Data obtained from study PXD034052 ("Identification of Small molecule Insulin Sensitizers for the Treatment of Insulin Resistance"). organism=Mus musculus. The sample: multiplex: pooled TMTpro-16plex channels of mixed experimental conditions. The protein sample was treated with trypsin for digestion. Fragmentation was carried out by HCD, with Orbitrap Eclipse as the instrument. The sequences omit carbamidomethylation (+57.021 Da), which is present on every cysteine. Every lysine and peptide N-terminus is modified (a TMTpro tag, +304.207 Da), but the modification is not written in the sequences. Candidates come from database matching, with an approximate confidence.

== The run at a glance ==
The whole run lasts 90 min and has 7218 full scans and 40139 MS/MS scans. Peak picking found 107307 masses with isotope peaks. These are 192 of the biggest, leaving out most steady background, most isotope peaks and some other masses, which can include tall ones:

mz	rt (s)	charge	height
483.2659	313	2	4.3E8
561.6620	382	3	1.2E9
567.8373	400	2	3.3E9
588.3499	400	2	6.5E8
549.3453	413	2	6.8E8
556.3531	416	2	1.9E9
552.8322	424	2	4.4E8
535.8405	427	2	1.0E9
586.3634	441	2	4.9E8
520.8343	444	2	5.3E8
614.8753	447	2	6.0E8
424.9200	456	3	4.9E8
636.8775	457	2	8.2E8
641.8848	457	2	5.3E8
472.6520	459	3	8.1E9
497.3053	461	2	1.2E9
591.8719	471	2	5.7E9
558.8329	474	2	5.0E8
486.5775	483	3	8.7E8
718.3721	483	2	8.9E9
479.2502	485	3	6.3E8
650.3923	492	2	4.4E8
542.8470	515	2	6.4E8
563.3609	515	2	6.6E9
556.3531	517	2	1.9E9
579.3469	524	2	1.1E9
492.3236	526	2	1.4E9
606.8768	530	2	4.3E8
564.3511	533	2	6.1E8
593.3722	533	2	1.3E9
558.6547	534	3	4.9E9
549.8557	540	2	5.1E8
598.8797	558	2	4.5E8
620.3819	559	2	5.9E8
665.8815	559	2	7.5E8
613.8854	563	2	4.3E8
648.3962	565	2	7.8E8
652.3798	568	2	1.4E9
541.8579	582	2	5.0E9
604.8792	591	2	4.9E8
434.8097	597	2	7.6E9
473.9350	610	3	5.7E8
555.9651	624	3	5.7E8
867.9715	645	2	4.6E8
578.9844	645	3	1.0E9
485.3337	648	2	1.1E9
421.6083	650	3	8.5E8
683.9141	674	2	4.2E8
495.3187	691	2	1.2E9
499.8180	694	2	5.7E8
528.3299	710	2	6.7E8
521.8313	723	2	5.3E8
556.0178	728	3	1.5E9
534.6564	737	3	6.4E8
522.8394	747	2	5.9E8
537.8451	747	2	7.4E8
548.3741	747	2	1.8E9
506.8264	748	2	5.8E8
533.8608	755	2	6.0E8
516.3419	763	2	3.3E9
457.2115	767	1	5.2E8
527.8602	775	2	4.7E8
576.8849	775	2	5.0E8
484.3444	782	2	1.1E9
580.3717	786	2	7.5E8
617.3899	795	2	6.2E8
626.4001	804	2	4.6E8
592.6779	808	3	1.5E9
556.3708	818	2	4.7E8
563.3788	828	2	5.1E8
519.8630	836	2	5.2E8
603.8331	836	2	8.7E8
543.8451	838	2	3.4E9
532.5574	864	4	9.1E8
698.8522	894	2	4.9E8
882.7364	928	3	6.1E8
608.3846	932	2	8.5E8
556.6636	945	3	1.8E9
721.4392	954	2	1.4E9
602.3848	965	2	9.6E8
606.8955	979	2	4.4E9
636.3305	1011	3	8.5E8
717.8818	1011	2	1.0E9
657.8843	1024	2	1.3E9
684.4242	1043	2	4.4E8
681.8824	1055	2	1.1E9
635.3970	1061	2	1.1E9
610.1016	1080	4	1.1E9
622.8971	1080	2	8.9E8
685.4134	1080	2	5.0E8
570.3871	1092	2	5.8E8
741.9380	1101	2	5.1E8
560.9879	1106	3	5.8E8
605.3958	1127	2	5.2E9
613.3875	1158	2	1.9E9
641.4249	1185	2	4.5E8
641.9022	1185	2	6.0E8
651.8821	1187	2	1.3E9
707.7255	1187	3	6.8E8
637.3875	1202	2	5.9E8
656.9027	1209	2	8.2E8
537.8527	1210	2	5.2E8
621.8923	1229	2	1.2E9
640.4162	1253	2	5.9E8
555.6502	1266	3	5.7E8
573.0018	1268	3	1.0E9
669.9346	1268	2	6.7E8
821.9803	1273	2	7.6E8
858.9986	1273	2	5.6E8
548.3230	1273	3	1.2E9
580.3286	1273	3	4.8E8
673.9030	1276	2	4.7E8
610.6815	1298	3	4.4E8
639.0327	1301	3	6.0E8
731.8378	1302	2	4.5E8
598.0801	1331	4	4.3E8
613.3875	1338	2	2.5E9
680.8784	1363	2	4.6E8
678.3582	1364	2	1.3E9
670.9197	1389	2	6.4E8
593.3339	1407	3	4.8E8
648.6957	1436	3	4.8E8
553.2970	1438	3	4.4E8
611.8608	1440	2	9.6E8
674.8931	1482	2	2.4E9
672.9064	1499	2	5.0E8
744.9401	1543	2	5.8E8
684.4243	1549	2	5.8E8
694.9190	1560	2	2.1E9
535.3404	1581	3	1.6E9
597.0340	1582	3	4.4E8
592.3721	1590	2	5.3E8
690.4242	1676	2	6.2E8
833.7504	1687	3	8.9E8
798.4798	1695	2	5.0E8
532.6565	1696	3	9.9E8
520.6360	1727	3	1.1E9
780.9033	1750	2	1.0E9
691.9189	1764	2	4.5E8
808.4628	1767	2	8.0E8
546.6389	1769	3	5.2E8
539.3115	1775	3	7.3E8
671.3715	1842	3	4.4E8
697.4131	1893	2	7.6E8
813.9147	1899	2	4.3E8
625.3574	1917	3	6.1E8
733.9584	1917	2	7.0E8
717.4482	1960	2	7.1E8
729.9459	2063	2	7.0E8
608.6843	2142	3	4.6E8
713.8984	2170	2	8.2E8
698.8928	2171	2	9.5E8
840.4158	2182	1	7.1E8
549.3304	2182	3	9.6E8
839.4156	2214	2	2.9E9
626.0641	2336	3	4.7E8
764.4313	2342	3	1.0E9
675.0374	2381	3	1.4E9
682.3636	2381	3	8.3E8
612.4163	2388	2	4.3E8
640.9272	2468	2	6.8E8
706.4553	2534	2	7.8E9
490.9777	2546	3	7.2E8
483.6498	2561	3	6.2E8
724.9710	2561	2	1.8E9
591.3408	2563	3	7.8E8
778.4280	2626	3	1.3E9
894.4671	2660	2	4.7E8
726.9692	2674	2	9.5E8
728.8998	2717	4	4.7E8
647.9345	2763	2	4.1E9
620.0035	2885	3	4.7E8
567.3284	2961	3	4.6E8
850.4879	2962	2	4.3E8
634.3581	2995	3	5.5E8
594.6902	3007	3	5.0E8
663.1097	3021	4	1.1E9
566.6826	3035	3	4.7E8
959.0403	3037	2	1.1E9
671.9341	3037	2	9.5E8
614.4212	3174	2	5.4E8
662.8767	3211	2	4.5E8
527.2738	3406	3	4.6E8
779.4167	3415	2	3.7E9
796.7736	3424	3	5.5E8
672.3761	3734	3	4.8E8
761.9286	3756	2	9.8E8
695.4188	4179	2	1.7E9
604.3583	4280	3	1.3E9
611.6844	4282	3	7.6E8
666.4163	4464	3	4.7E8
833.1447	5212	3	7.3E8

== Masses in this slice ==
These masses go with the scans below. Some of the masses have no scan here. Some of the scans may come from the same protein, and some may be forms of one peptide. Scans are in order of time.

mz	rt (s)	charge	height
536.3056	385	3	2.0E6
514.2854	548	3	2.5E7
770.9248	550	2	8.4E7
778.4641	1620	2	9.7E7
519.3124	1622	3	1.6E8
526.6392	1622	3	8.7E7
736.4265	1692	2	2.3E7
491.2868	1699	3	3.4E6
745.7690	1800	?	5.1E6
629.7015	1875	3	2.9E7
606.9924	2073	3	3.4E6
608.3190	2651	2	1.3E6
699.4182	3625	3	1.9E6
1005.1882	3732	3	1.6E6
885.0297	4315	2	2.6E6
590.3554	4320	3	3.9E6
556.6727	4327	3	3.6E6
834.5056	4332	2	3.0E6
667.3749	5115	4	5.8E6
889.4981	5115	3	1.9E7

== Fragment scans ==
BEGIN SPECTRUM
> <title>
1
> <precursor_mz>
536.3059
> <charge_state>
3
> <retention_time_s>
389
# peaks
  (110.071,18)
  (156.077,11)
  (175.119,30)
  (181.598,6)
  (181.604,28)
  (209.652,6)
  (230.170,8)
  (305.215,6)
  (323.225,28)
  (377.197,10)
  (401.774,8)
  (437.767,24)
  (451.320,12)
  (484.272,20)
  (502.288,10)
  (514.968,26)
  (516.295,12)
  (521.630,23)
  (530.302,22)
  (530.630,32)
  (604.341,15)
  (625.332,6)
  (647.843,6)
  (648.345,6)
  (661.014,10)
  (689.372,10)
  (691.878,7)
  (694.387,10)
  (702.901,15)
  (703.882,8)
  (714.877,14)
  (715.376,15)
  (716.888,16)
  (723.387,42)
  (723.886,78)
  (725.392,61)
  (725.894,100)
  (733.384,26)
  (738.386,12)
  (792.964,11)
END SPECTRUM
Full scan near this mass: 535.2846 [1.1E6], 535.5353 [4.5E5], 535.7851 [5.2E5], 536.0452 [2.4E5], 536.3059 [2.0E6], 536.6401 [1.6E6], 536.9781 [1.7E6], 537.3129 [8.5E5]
Fragment annotation: no ion series assigned
Top hit: not identified

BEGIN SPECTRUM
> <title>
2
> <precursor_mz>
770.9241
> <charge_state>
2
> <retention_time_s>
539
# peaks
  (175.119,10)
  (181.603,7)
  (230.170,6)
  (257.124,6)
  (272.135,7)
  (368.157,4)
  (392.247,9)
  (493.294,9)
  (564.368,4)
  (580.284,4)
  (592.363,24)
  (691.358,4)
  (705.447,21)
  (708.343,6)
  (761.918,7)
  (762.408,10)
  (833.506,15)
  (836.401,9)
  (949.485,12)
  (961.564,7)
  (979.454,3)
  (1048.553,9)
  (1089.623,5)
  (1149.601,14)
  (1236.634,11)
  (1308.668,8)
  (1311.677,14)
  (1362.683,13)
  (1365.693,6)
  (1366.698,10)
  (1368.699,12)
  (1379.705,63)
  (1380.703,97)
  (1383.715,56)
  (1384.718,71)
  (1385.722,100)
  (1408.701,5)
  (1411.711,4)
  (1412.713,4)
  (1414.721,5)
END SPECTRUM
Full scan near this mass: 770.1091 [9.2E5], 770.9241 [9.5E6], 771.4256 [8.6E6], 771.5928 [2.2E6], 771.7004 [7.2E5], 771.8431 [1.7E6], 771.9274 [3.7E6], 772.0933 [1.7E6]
Fragment annotation: 592.363 b3+; 705.447 b4+; 833.506 b5+; 1149.601 y9+; 949.485 y7+; 175.119 y1+; 762.408 precursor-NH3++; 392.247 b1+; 1048.553 y8+; 493.294 b2+; 836.401 y6+; 961.564 b6+; 761.918 precursor-H2O++; 272.135 y2-NH3+; 708.343 y5+; 1089.623 b7+; 580.284 y4+; 564.368 a3+
Top hit: STVLQQQYNR - 99%

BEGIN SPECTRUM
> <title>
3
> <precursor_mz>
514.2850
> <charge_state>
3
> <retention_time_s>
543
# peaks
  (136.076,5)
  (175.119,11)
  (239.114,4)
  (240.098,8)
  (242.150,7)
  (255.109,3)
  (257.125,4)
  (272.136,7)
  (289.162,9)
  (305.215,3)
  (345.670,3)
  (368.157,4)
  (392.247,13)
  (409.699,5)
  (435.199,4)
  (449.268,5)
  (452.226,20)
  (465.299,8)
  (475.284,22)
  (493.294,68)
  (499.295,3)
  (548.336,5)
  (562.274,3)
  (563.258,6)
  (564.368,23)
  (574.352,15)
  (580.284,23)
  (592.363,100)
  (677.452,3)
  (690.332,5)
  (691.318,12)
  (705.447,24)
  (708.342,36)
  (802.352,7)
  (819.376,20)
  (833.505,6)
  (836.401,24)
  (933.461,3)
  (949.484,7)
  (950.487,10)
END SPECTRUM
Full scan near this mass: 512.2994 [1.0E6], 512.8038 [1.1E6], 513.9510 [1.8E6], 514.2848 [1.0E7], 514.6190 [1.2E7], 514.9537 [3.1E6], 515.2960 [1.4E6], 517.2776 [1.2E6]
Same neutral mass as scan 2, at another charge and at about the same time. Shared peaks include that scan's b3+, b4+, b5+, y1+, y4+, y5+, y6+ and y7+.
Fragment annotation: 592.363 b3+; 493.294 b2+; 708.342 y5+; 705.447 b4+; 836.401 y6+; 580.284 y4+; 564.368 a3+; 475.284 b2-H2O+; 819.376 y6-NH3+; 452.226 y3+; 574.352 b3-H2O+; 392.247 b1+; 691.318 y5-NH3+; 175.119 y1+; 289.162 y2+; 465.299 a2+; 272.136 y2-NH3+; 242.150 int LQ; 949.484 y7+; 563.258 y4-NH3+; 833.505 b5+; 136.076 Y immonium; 257.125 int QQ; 435.199 y3-NH3+; 677.452 a4+; 305.215 whole tag; 562.274 y4-H2O+
Top hit: STVLQQQYNR - 99%

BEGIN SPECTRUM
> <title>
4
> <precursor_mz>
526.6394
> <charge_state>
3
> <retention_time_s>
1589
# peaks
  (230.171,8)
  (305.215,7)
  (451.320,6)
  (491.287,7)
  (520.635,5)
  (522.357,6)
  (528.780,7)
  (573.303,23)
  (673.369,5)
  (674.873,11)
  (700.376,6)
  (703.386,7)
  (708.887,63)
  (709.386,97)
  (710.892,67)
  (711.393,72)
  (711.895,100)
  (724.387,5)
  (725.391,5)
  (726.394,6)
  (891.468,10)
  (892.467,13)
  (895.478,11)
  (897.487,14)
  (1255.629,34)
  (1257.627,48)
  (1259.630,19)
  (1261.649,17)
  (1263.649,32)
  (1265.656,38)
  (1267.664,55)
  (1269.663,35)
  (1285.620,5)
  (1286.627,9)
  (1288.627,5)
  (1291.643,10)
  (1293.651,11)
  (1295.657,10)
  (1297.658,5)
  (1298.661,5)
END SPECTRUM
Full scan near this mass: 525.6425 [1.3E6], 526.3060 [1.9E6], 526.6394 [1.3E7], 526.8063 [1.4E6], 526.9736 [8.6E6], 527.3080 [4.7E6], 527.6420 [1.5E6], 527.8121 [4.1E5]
Fragment annotation: no ion series assigned
Top hit: none found

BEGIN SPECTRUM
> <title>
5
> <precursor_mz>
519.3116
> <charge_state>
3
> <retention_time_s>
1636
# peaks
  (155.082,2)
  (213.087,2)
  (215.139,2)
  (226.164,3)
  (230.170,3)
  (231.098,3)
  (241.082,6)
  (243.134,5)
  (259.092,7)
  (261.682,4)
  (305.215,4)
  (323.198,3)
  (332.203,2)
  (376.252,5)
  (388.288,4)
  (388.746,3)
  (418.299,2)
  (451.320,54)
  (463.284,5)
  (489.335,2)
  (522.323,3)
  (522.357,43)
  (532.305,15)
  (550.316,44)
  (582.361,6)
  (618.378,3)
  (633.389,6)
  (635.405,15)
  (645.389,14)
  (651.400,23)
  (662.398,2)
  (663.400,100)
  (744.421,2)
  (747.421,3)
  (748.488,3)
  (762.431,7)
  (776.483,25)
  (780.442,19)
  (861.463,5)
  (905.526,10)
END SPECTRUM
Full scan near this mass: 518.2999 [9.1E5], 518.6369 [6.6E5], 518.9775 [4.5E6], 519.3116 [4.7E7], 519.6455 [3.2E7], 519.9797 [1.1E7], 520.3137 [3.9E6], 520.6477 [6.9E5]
Fragment annotation: 663.400 b4+; 451.320 y1+; 550.316 b3+; 522.357 y2+; 776.483 b5+; 651.400 y3+; 780.442 y4+; 532.305 b3-H2O+; 635.405 a4+; 645.389 b4-H2O+; 905.526 b6+; 762.431 y4-H2O+; 259.092 int EE; 633.389 y3-H2O+; 241.082 int EE-H2O; 376.252 b1+; 243.134 int IE; 463.284 b2+; 305.215 whole tag; 261.682 y2++; 748.488 a5+; 522.323 a3+; 226.164 y1++; 231.098 int EE-CO; 215.139 int IE-CO
Top hit: ASSLIEEAK - 99%

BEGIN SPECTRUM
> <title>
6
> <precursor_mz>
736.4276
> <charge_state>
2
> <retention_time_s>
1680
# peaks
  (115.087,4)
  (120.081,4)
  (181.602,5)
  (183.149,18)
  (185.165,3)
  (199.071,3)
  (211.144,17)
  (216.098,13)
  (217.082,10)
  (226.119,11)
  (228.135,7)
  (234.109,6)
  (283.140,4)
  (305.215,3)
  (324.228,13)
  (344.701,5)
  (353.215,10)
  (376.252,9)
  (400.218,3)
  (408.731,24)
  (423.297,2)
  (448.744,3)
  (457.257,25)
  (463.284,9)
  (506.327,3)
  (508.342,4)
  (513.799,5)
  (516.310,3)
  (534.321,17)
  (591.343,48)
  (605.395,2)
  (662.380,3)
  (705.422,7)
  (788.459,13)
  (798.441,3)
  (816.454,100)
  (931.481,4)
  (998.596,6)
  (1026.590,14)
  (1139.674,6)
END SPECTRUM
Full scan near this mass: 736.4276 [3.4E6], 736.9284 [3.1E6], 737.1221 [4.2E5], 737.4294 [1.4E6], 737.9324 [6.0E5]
Fragment annotation: 816.454 b6+; 591.343 b4+; 183.149 int PL-CO; 534.321 b3+; 211.144 int PL; 1026.590 b8+; 788.459 a6+; 324.228 int PLL; 216.098 y2-H2O+; 226.119 int PQ; 217.082 y2-NH3+; 376.252 b1+; 463.284 b2+; 228.135 int VQ; 234.109 y2+; 1139.674 b9+; 998.596 a8+; 283.140 int GPQ; 798.441 b6-H2O+; 506.327 a3+; 516.310 b3-H2O+; 305.215 whole tag; 423.297 int PLLV
Top hit: ASAGPQPLLVQS - 99%

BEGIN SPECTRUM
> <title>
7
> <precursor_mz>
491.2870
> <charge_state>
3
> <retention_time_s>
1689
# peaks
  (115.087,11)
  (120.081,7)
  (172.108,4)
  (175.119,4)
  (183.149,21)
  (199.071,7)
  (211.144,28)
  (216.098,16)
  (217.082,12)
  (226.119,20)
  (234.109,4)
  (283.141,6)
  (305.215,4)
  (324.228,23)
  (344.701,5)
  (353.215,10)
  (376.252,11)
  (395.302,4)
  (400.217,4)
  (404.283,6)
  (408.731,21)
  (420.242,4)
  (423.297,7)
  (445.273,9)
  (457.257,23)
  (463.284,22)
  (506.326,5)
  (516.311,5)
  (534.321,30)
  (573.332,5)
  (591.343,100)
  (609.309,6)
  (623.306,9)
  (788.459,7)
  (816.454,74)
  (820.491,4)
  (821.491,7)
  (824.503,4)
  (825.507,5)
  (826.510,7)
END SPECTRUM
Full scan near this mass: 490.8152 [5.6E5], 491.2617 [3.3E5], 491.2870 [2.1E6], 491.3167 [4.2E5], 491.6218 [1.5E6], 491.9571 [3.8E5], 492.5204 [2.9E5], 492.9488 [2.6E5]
The same neutral mass as scan 6, at another charge and at about the same time. The peaks in common include that scan's b1+, b2+, b3+, b4+, b6+ and y2+.
Fragment annotation: 591.343 b4+; 816.454 b6+; 534.321 b3+; 211.144 int PL; 324.228 int PLL; 463.284 b2+; 183.149 int PL-CO; 226.119 int PQ; 216.098 y2-H2O+; 217.082 y2-NH3+; 376.252 b1+; 445.273 b2-H2O+; 423.297 int PLLV; 788.459 a6+; 283.141 int GPQ; 516.311 b3-H2O+; 506.326 a3+; 573.332 b4-H2O+; 305.215 whole tag; 234.109 y2+
Top hit: ASAGPQPLLVQS - 99%

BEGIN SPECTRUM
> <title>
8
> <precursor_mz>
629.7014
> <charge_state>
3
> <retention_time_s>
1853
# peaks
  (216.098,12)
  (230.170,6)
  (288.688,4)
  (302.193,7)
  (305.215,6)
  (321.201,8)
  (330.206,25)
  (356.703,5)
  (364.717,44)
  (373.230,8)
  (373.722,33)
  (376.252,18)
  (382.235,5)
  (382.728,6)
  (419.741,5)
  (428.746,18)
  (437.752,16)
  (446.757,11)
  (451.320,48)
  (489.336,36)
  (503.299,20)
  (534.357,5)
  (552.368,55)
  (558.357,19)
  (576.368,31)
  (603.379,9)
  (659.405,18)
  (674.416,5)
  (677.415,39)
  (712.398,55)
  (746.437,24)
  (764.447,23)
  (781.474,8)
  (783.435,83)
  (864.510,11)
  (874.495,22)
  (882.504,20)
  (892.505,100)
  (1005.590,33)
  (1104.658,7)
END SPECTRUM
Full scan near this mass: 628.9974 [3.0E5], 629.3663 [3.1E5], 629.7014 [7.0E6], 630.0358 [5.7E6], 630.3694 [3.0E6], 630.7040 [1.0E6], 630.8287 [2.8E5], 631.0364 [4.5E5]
Fragment annotation: 892.505 b6+; 783.435 y4+; 552.368 y2+; 712.398 y3+; 451.320 y1+; 677.415 b4+; 489.336 b2+; 1005.590 b7+; 576.368 b3+; 746.437 b5-H2O+; 764.447 b5+; 874.495 b6-H2O+; 882.504 y5+; 558.357 b3-H2O+; 659.405 b4-H2O+; 376.252 b1+; 216.098 int SQ; 864.510 a6+; 1104.658 b8+; 305.215 whole tag; 356.703 y3++; 534.357 y2-H2O+
Top hit: ALSTSQLVACTK - 99%

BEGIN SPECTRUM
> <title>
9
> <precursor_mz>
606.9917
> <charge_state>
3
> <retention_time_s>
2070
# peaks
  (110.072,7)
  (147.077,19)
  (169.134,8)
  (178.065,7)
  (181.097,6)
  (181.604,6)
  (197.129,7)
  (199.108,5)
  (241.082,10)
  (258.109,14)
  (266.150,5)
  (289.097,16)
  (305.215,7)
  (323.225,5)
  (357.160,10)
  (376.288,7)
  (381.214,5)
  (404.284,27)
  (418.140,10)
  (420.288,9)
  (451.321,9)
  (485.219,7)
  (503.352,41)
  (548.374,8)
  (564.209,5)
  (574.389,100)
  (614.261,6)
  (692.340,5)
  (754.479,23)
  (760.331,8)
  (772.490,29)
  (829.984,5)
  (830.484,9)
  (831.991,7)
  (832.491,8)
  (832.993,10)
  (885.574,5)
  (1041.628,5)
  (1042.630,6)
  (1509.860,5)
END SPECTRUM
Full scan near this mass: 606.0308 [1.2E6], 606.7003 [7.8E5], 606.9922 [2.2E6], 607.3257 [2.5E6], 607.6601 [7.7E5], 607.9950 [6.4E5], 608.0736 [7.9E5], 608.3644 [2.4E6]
Fragment annotation: 574.389 b3+; 503.352 b2+; 772.490 b5+; 404.284 b1+; 754.479 b5-H2O+; 147.077 y1+; 289.097 int CQ; 258.109 y2-H2O+; 418.140 int CQE; 357.160 int PVC; 760.331 y6+; 169.134 int PV-CO; 376.288 a1+; 305.215 whole tag; 485.219 int PVCQ; 197.129 int PV; 614.261 int PVCQE; 181.097 int PT-H2O; 1042.630 b8-H2O+ M+1; 1041.628 b8-H2O+; 199.108 int PT; 885.574 b6+; 564.209 y4+
Top hit: VVAPTISSPVCQEQ - 99%

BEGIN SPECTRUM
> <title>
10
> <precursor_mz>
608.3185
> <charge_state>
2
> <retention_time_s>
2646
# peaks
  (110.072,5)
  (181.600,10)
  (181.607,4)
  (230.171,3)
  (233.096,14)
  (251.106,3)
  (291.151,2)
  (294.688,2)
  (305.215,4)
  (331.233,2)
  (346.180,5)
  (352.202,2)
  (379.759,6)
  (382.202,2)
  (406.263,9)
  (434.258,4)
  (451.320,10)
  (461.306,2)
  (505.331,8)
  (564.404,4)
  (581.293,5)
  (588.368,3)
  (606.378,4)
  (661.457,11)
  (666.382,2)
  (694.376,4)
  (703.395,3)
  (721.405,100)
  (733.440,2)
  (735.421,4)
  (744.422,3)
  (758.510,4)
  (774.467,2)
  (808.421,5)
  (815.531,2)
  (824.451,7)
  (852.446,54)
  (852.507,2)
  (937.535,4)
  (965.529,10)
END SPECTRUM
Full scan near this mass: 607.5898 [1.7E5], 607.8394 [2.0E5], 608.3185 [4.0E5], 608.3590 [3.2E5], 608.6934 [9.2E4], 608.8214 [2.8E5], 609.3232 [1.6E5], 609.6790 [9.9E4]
Fragment annotation: 721.405 b4+; 852.446 b5+; 233.096 y2-H2O+; 965.529 b6+; 406.263 b1+; 505.331 b2+; 824.451 a5+; 346.180 y3-H2O+; 606.378 b3+; 937.535 a6+; 305.215 whole tag; 251.106 y2+; 703.395 b4-H2O+; 588.368 b3-H2O+
Top hit: TVTDMLMT - 99%

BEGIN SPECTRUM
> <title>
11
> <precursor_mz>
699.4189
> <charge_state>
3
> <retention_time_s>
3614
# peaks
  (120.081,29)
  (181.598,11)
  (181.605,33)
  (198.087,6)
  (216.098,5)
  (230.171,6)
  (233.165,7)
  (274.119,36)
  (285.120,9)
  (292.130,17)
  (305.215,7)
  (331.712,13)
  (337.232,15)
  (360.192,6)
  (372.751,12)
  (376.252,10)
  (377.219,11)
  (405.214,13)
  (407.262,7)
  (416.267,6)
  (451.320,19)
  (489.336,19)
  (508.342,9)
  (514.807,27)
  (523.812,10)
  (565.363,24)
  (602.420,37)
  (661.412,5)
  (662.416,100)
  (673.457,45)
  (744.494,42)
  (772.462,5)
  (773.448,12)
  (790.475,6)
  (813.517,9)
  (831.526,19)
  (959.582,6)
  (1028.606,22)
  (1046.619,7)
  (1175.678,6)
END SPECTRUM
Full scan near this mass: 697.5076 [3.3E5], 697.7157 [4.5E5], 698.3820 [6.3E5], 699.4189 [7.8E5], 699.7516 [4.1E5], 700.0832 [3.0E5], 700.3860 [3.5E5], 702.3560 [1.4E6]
Fragment annotation: 662.416 y4+; 673.457 b4+; 744.494 b5+; 602.420 b3+; 120.081 F immonium; 565.363 y3+; 1028.606 b8-H2O+; 489.336 b2+; 831.526 b6+; 451.320 y1+; 331.712 y4++; 773.448 y5-NH3+; 376.252 b1+; 508.342 y2+; 813.517 b6-H2O+; 1046.619 b8+; 305.215 whole tag; 198.087 int SQ-H2O; 959.582 b7+; 1175.678 b9-H2O+; 790.475 y5+; 216.098 int SQ
Top hit: ALIAASQSFLQPGGK - 99%

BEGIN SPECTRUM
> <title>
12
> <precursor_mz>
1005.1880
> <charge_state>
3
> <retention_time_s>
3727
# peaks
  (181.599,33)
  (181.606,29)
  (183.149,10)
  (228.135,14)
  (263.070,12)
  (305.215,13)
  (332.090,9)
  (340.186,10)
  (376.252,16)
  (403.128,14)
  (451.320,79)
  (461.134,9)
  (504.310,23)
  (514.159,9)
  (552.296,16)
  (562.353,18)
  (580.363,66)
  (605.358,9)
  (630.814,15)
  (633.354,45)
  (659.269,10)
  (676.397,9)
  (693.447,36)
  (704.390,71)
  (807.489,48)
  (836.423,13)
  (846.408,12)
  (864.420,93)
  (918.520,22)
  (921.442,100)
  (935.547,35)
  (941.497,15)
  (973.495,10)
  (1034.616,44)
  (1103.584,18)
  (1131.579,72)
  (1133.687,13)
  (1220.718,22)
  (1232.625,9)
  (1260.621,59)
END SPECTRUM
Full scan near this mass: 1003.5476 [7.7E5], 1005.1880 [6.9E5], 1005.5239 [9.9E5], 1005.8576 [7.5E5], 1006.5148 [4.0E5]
Fragment annotation: 921.442 b6+; 864.420 b5+; 451.320 y1+; 1131.579 b8+; 704.390 b4+; 580.363 y2+; 1260.621 b9+; 807.489 y4+; 633.354 b3+; 1034.616 y6+; 693.447 y3+; 935.547 y5+; 504.310 b2+; 1220.718 y8+; 918.520 y5-NH3+; 1103.584 a8+; 562.353 y2-H2O+; 376.252 b1+; 228.135 int VQ; 305.215 whole tag; 836.423 a5+; 1133.687 y7+; 263.070 int M[Oxidation]D; 846.408 b5-H2O+; 340.186 int PLE; 605.358 a3+; 676.397 a4+; 1232.625 a9+
Top hit: AQEACGPLEM[Oxidation]DSALSVVQNLEK - 99%

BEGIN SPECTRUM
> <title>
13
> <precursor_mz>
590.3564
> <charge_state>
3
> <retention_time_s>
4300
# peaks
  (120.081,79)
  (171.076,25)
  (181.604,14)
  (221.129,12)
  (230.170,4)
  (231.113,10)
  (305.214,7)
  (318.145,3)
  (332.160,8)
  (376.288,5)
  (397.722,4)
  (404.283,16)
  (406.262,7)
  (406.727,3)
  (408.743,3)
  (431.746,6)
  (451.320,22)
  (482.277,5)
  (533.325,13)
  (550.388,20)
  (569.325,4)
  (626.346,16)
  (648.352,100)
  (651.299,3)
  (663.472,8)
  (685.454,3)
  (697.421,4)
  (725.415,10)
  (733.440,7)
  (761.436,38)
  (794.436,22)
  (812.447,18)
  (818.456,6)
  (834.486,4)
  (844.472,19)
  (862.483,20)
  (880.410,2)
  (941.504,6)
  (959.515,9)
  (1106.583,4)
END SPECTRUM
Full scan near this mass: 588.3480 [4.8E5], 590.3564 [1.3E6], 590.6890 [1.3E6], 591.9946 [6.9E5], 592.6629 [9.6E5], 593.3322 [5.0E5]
Fragment annotation: 120.081 F immonium; 794.436 b5-H2O+; 451.320 y1+; 550.388 y2+; 812.447 b5+; 626.346 b3+; 725.415 b4+; 959.515 b6+; 663.472 y3+; 305.214 whole tag; 406.262 b1+; 941.504 b6-H2O+; 1106.583 b7+; 569.325 b2+; 697.421 a4+
Top hit: TYGVSFFLVK - 99%

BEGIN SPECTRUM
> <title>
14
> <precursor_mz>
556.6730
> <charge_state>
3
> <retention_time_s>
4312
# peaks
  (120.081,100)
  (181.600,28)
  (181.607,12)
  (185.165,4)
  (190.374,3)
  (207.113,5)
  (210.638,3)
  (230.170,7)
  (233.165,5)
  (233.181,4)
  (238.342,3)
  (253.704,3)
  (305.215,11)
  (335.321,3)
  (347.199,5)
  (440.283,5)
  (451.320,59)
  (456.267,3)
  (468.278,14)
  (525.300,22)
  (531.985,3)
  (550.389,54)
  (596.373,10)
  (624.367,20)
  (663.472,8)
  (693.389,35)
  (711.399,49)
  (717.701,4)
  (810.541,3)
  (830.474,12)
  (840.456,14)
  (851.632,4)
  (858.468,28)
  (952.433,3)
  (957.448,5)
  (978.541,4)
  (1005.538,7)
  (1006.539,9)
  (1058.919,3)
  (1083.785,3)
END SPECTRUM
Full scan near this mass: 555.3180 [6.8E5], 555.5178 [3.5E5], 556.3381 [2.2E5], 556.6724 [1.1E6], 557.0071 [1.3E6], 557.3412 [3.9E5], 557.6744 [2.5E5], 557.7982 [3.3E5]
Relative to scan 13, the neutral mass is about 101.05 Da lighter. The peaks in common include scan 13's y1+, y2+ and y3+. Shifted by that mass: that scan's b2+ to 468.278 (b1+ here), b3+ to 525.300 (b2+ here), b4+ to 624.367 (b3+ here), b5+ to 711.399 (b4+ here), b6+ to 858.468 (b5+ here).
Fragment annotation: 120.081 F immonium; 451.320 y1+; 550.389 y2+; 711.399 b4+; 693.389 b4-H2O+; 858.468 b5+; 525.300 b2+; 624.367 b3+; 468.278 b1+; 840.456 b5-H2O+; 830.474 a5+; 305.215 whole tag; 596.373 a3+; 663.472 y3+; 1005.538 b6+; 440.283 a1+; 810.541 y4+
Top hit: YGVSFFLVK - 99%

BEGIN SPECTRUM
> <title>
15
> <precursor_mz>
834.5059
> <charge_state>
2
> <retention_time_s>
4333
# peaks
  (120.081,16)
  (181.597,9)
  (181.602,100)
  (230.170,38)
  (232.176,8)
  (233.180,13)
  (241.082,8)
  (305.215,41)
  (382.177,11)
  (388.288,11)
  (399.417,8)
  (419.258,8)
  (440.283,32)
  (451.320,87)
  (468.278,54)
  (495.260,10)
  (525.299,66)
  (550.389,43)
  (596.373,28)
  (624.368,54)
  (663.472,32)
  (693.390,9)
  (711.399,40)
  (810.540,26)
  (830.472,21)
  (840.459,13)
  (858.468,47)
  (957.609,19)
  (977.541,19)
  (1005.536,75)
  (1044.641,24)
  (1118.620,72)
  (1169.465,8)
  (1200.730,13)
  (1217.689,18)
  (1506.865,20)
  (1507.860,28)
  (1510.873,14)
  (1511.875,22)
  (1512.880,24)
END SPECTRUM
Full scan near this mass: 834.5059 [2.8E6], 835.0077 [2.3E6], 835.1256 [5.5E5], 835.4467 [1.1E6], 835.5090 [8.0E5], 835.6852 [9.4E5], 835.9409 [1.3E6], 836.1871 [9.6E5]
The same neutral mass as scan 14, in a different charge state and at about the same time. The peaks in common include scan 14's b3+, b4+, b5+, b6+, y1+, y2+, y3+ and y4+.
Fragment annotation: 451.320 y1+; 1005.536 b6+; 1118.620 b7+; 525.299 b2+; 468.278 b1+; 624.368 b3+; 858.468 b5+; 550.389 y2+; 305.215 whole tag; 711.399 b4+; 440.283 a1+; 663.472 y3+; 596.373 a3+; 810.540 y4+; 1044.641 y6+; 830.472 a5+; 957.609 y5+; 977.541 a6+; 1217.689 b8+; 120.081 F immonium; 840.459 b5-H2O+; 1200.730 y8+; 382.177 int SFF; 495.260 int SFFL; 693.390 b4-H2O+
Top hit: YGVSFFLVK - 99%

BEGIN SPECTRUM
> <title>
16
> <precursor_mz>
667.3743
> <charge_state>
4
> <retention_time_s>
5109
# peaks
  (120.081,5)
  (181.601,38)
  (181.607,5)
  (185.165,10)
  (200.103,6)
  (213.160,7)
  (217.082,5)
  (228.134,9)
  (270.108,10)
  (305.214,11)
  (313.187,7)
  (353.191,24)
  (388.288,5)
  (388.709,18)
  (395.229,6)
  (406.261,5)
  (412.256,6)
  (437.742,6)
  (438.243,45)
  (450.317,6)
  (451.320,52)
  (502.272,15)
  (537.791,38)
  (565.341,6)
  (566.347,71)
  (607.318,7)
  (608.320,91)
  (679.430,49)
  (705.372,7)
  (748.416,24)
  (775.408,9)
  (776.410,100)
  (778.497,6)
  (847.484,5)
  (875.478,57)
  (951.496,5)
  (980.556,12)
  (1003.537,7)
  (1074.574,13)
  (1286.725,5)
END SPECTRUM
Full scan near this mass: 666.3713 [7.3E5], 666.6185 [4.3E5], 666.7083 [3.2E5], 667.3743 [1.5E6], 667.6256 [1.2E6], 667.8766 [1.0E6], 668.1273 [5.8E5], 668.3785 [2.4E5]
Fragment annotation: 776.410 b5+; 608.320 b3+; 566.347 y2+; 875.478 b6+; 451.320 y1+; 679.430 y3+; 748.416 a5+; 1074.574 b8+; 980.556 y6+; 305.214 whole tag; 185.165 int IV-CO; 228.134 int VQ; 213.160 int IV; 1003.537 b7+; 313.187 int QAI; 705.372 b4+; 412.256 int VQAI; 778.497 y4+; 200.103 int QA; 406.261 b1+; 217.082 int DT; 847.484 a6+; 1286.725 b10+
Top hit: TSDPAVQAIVLDTASDVLDK - 99%

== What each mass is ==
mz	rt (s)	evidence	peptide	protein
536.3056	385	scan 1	unknown	-
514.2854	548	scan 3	STVLQQQYNR	Tln1
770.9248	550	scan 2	STVLQQQYNR	Tln1
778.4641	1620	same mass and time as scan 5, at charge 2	ASSLIEEAK	Tln1
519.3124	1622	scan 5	ASSLIEEAK	Tln1
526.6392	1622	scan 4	unknown	-
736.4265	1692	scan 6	ASAGPQPLLVQS	Tln1
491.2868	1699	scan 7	ASAGPQPLLVQS	Tln1
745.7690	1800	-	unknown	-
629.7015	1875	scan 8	ALSTSQLVACTK	Tln1
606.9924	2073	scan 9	VVAPTISSPVCQEQ	Tln1
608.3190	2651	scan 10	TVTDMLMT	Tln1
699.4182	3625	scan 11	ALIAASQSFLQPGGK	Tln1
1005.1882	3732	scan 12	AQEACGPLEM[Oxidation]DSALSVVQNLEK	Tln1
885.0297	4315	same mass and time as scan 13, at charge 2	TYGVSFFLVK	Tln1 (or a close relative)
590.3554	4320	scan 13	TYGVSFFLVK	Tln1 (or a close relative)
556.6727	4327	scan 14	YGVSFFLVK	Tln1 (or a close relative)
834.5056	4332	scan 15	YGVSFFLVK	Tln1 (or a close relative)
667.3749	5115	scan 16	TSDPAVQAIVLDTASDVLDK	Tln1
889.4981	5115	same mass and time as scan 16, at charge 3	TSDPAVQAIVLDTASDVLDK	Tln1

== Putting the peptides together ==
- Scans 2, 3, 5, 6, 7, 8, 9, 10, 11, 12, 13, 14, 15 and 16: 11 peptides of Talin-1 (Tln1, P26039). These scans cover residues 107-114, 307-316, 429-438, 710-735, 944-955, 985-999, 1041-1062 and 1142-1170 of its 2541 residues. 2 of the peptides could also come from a close relative.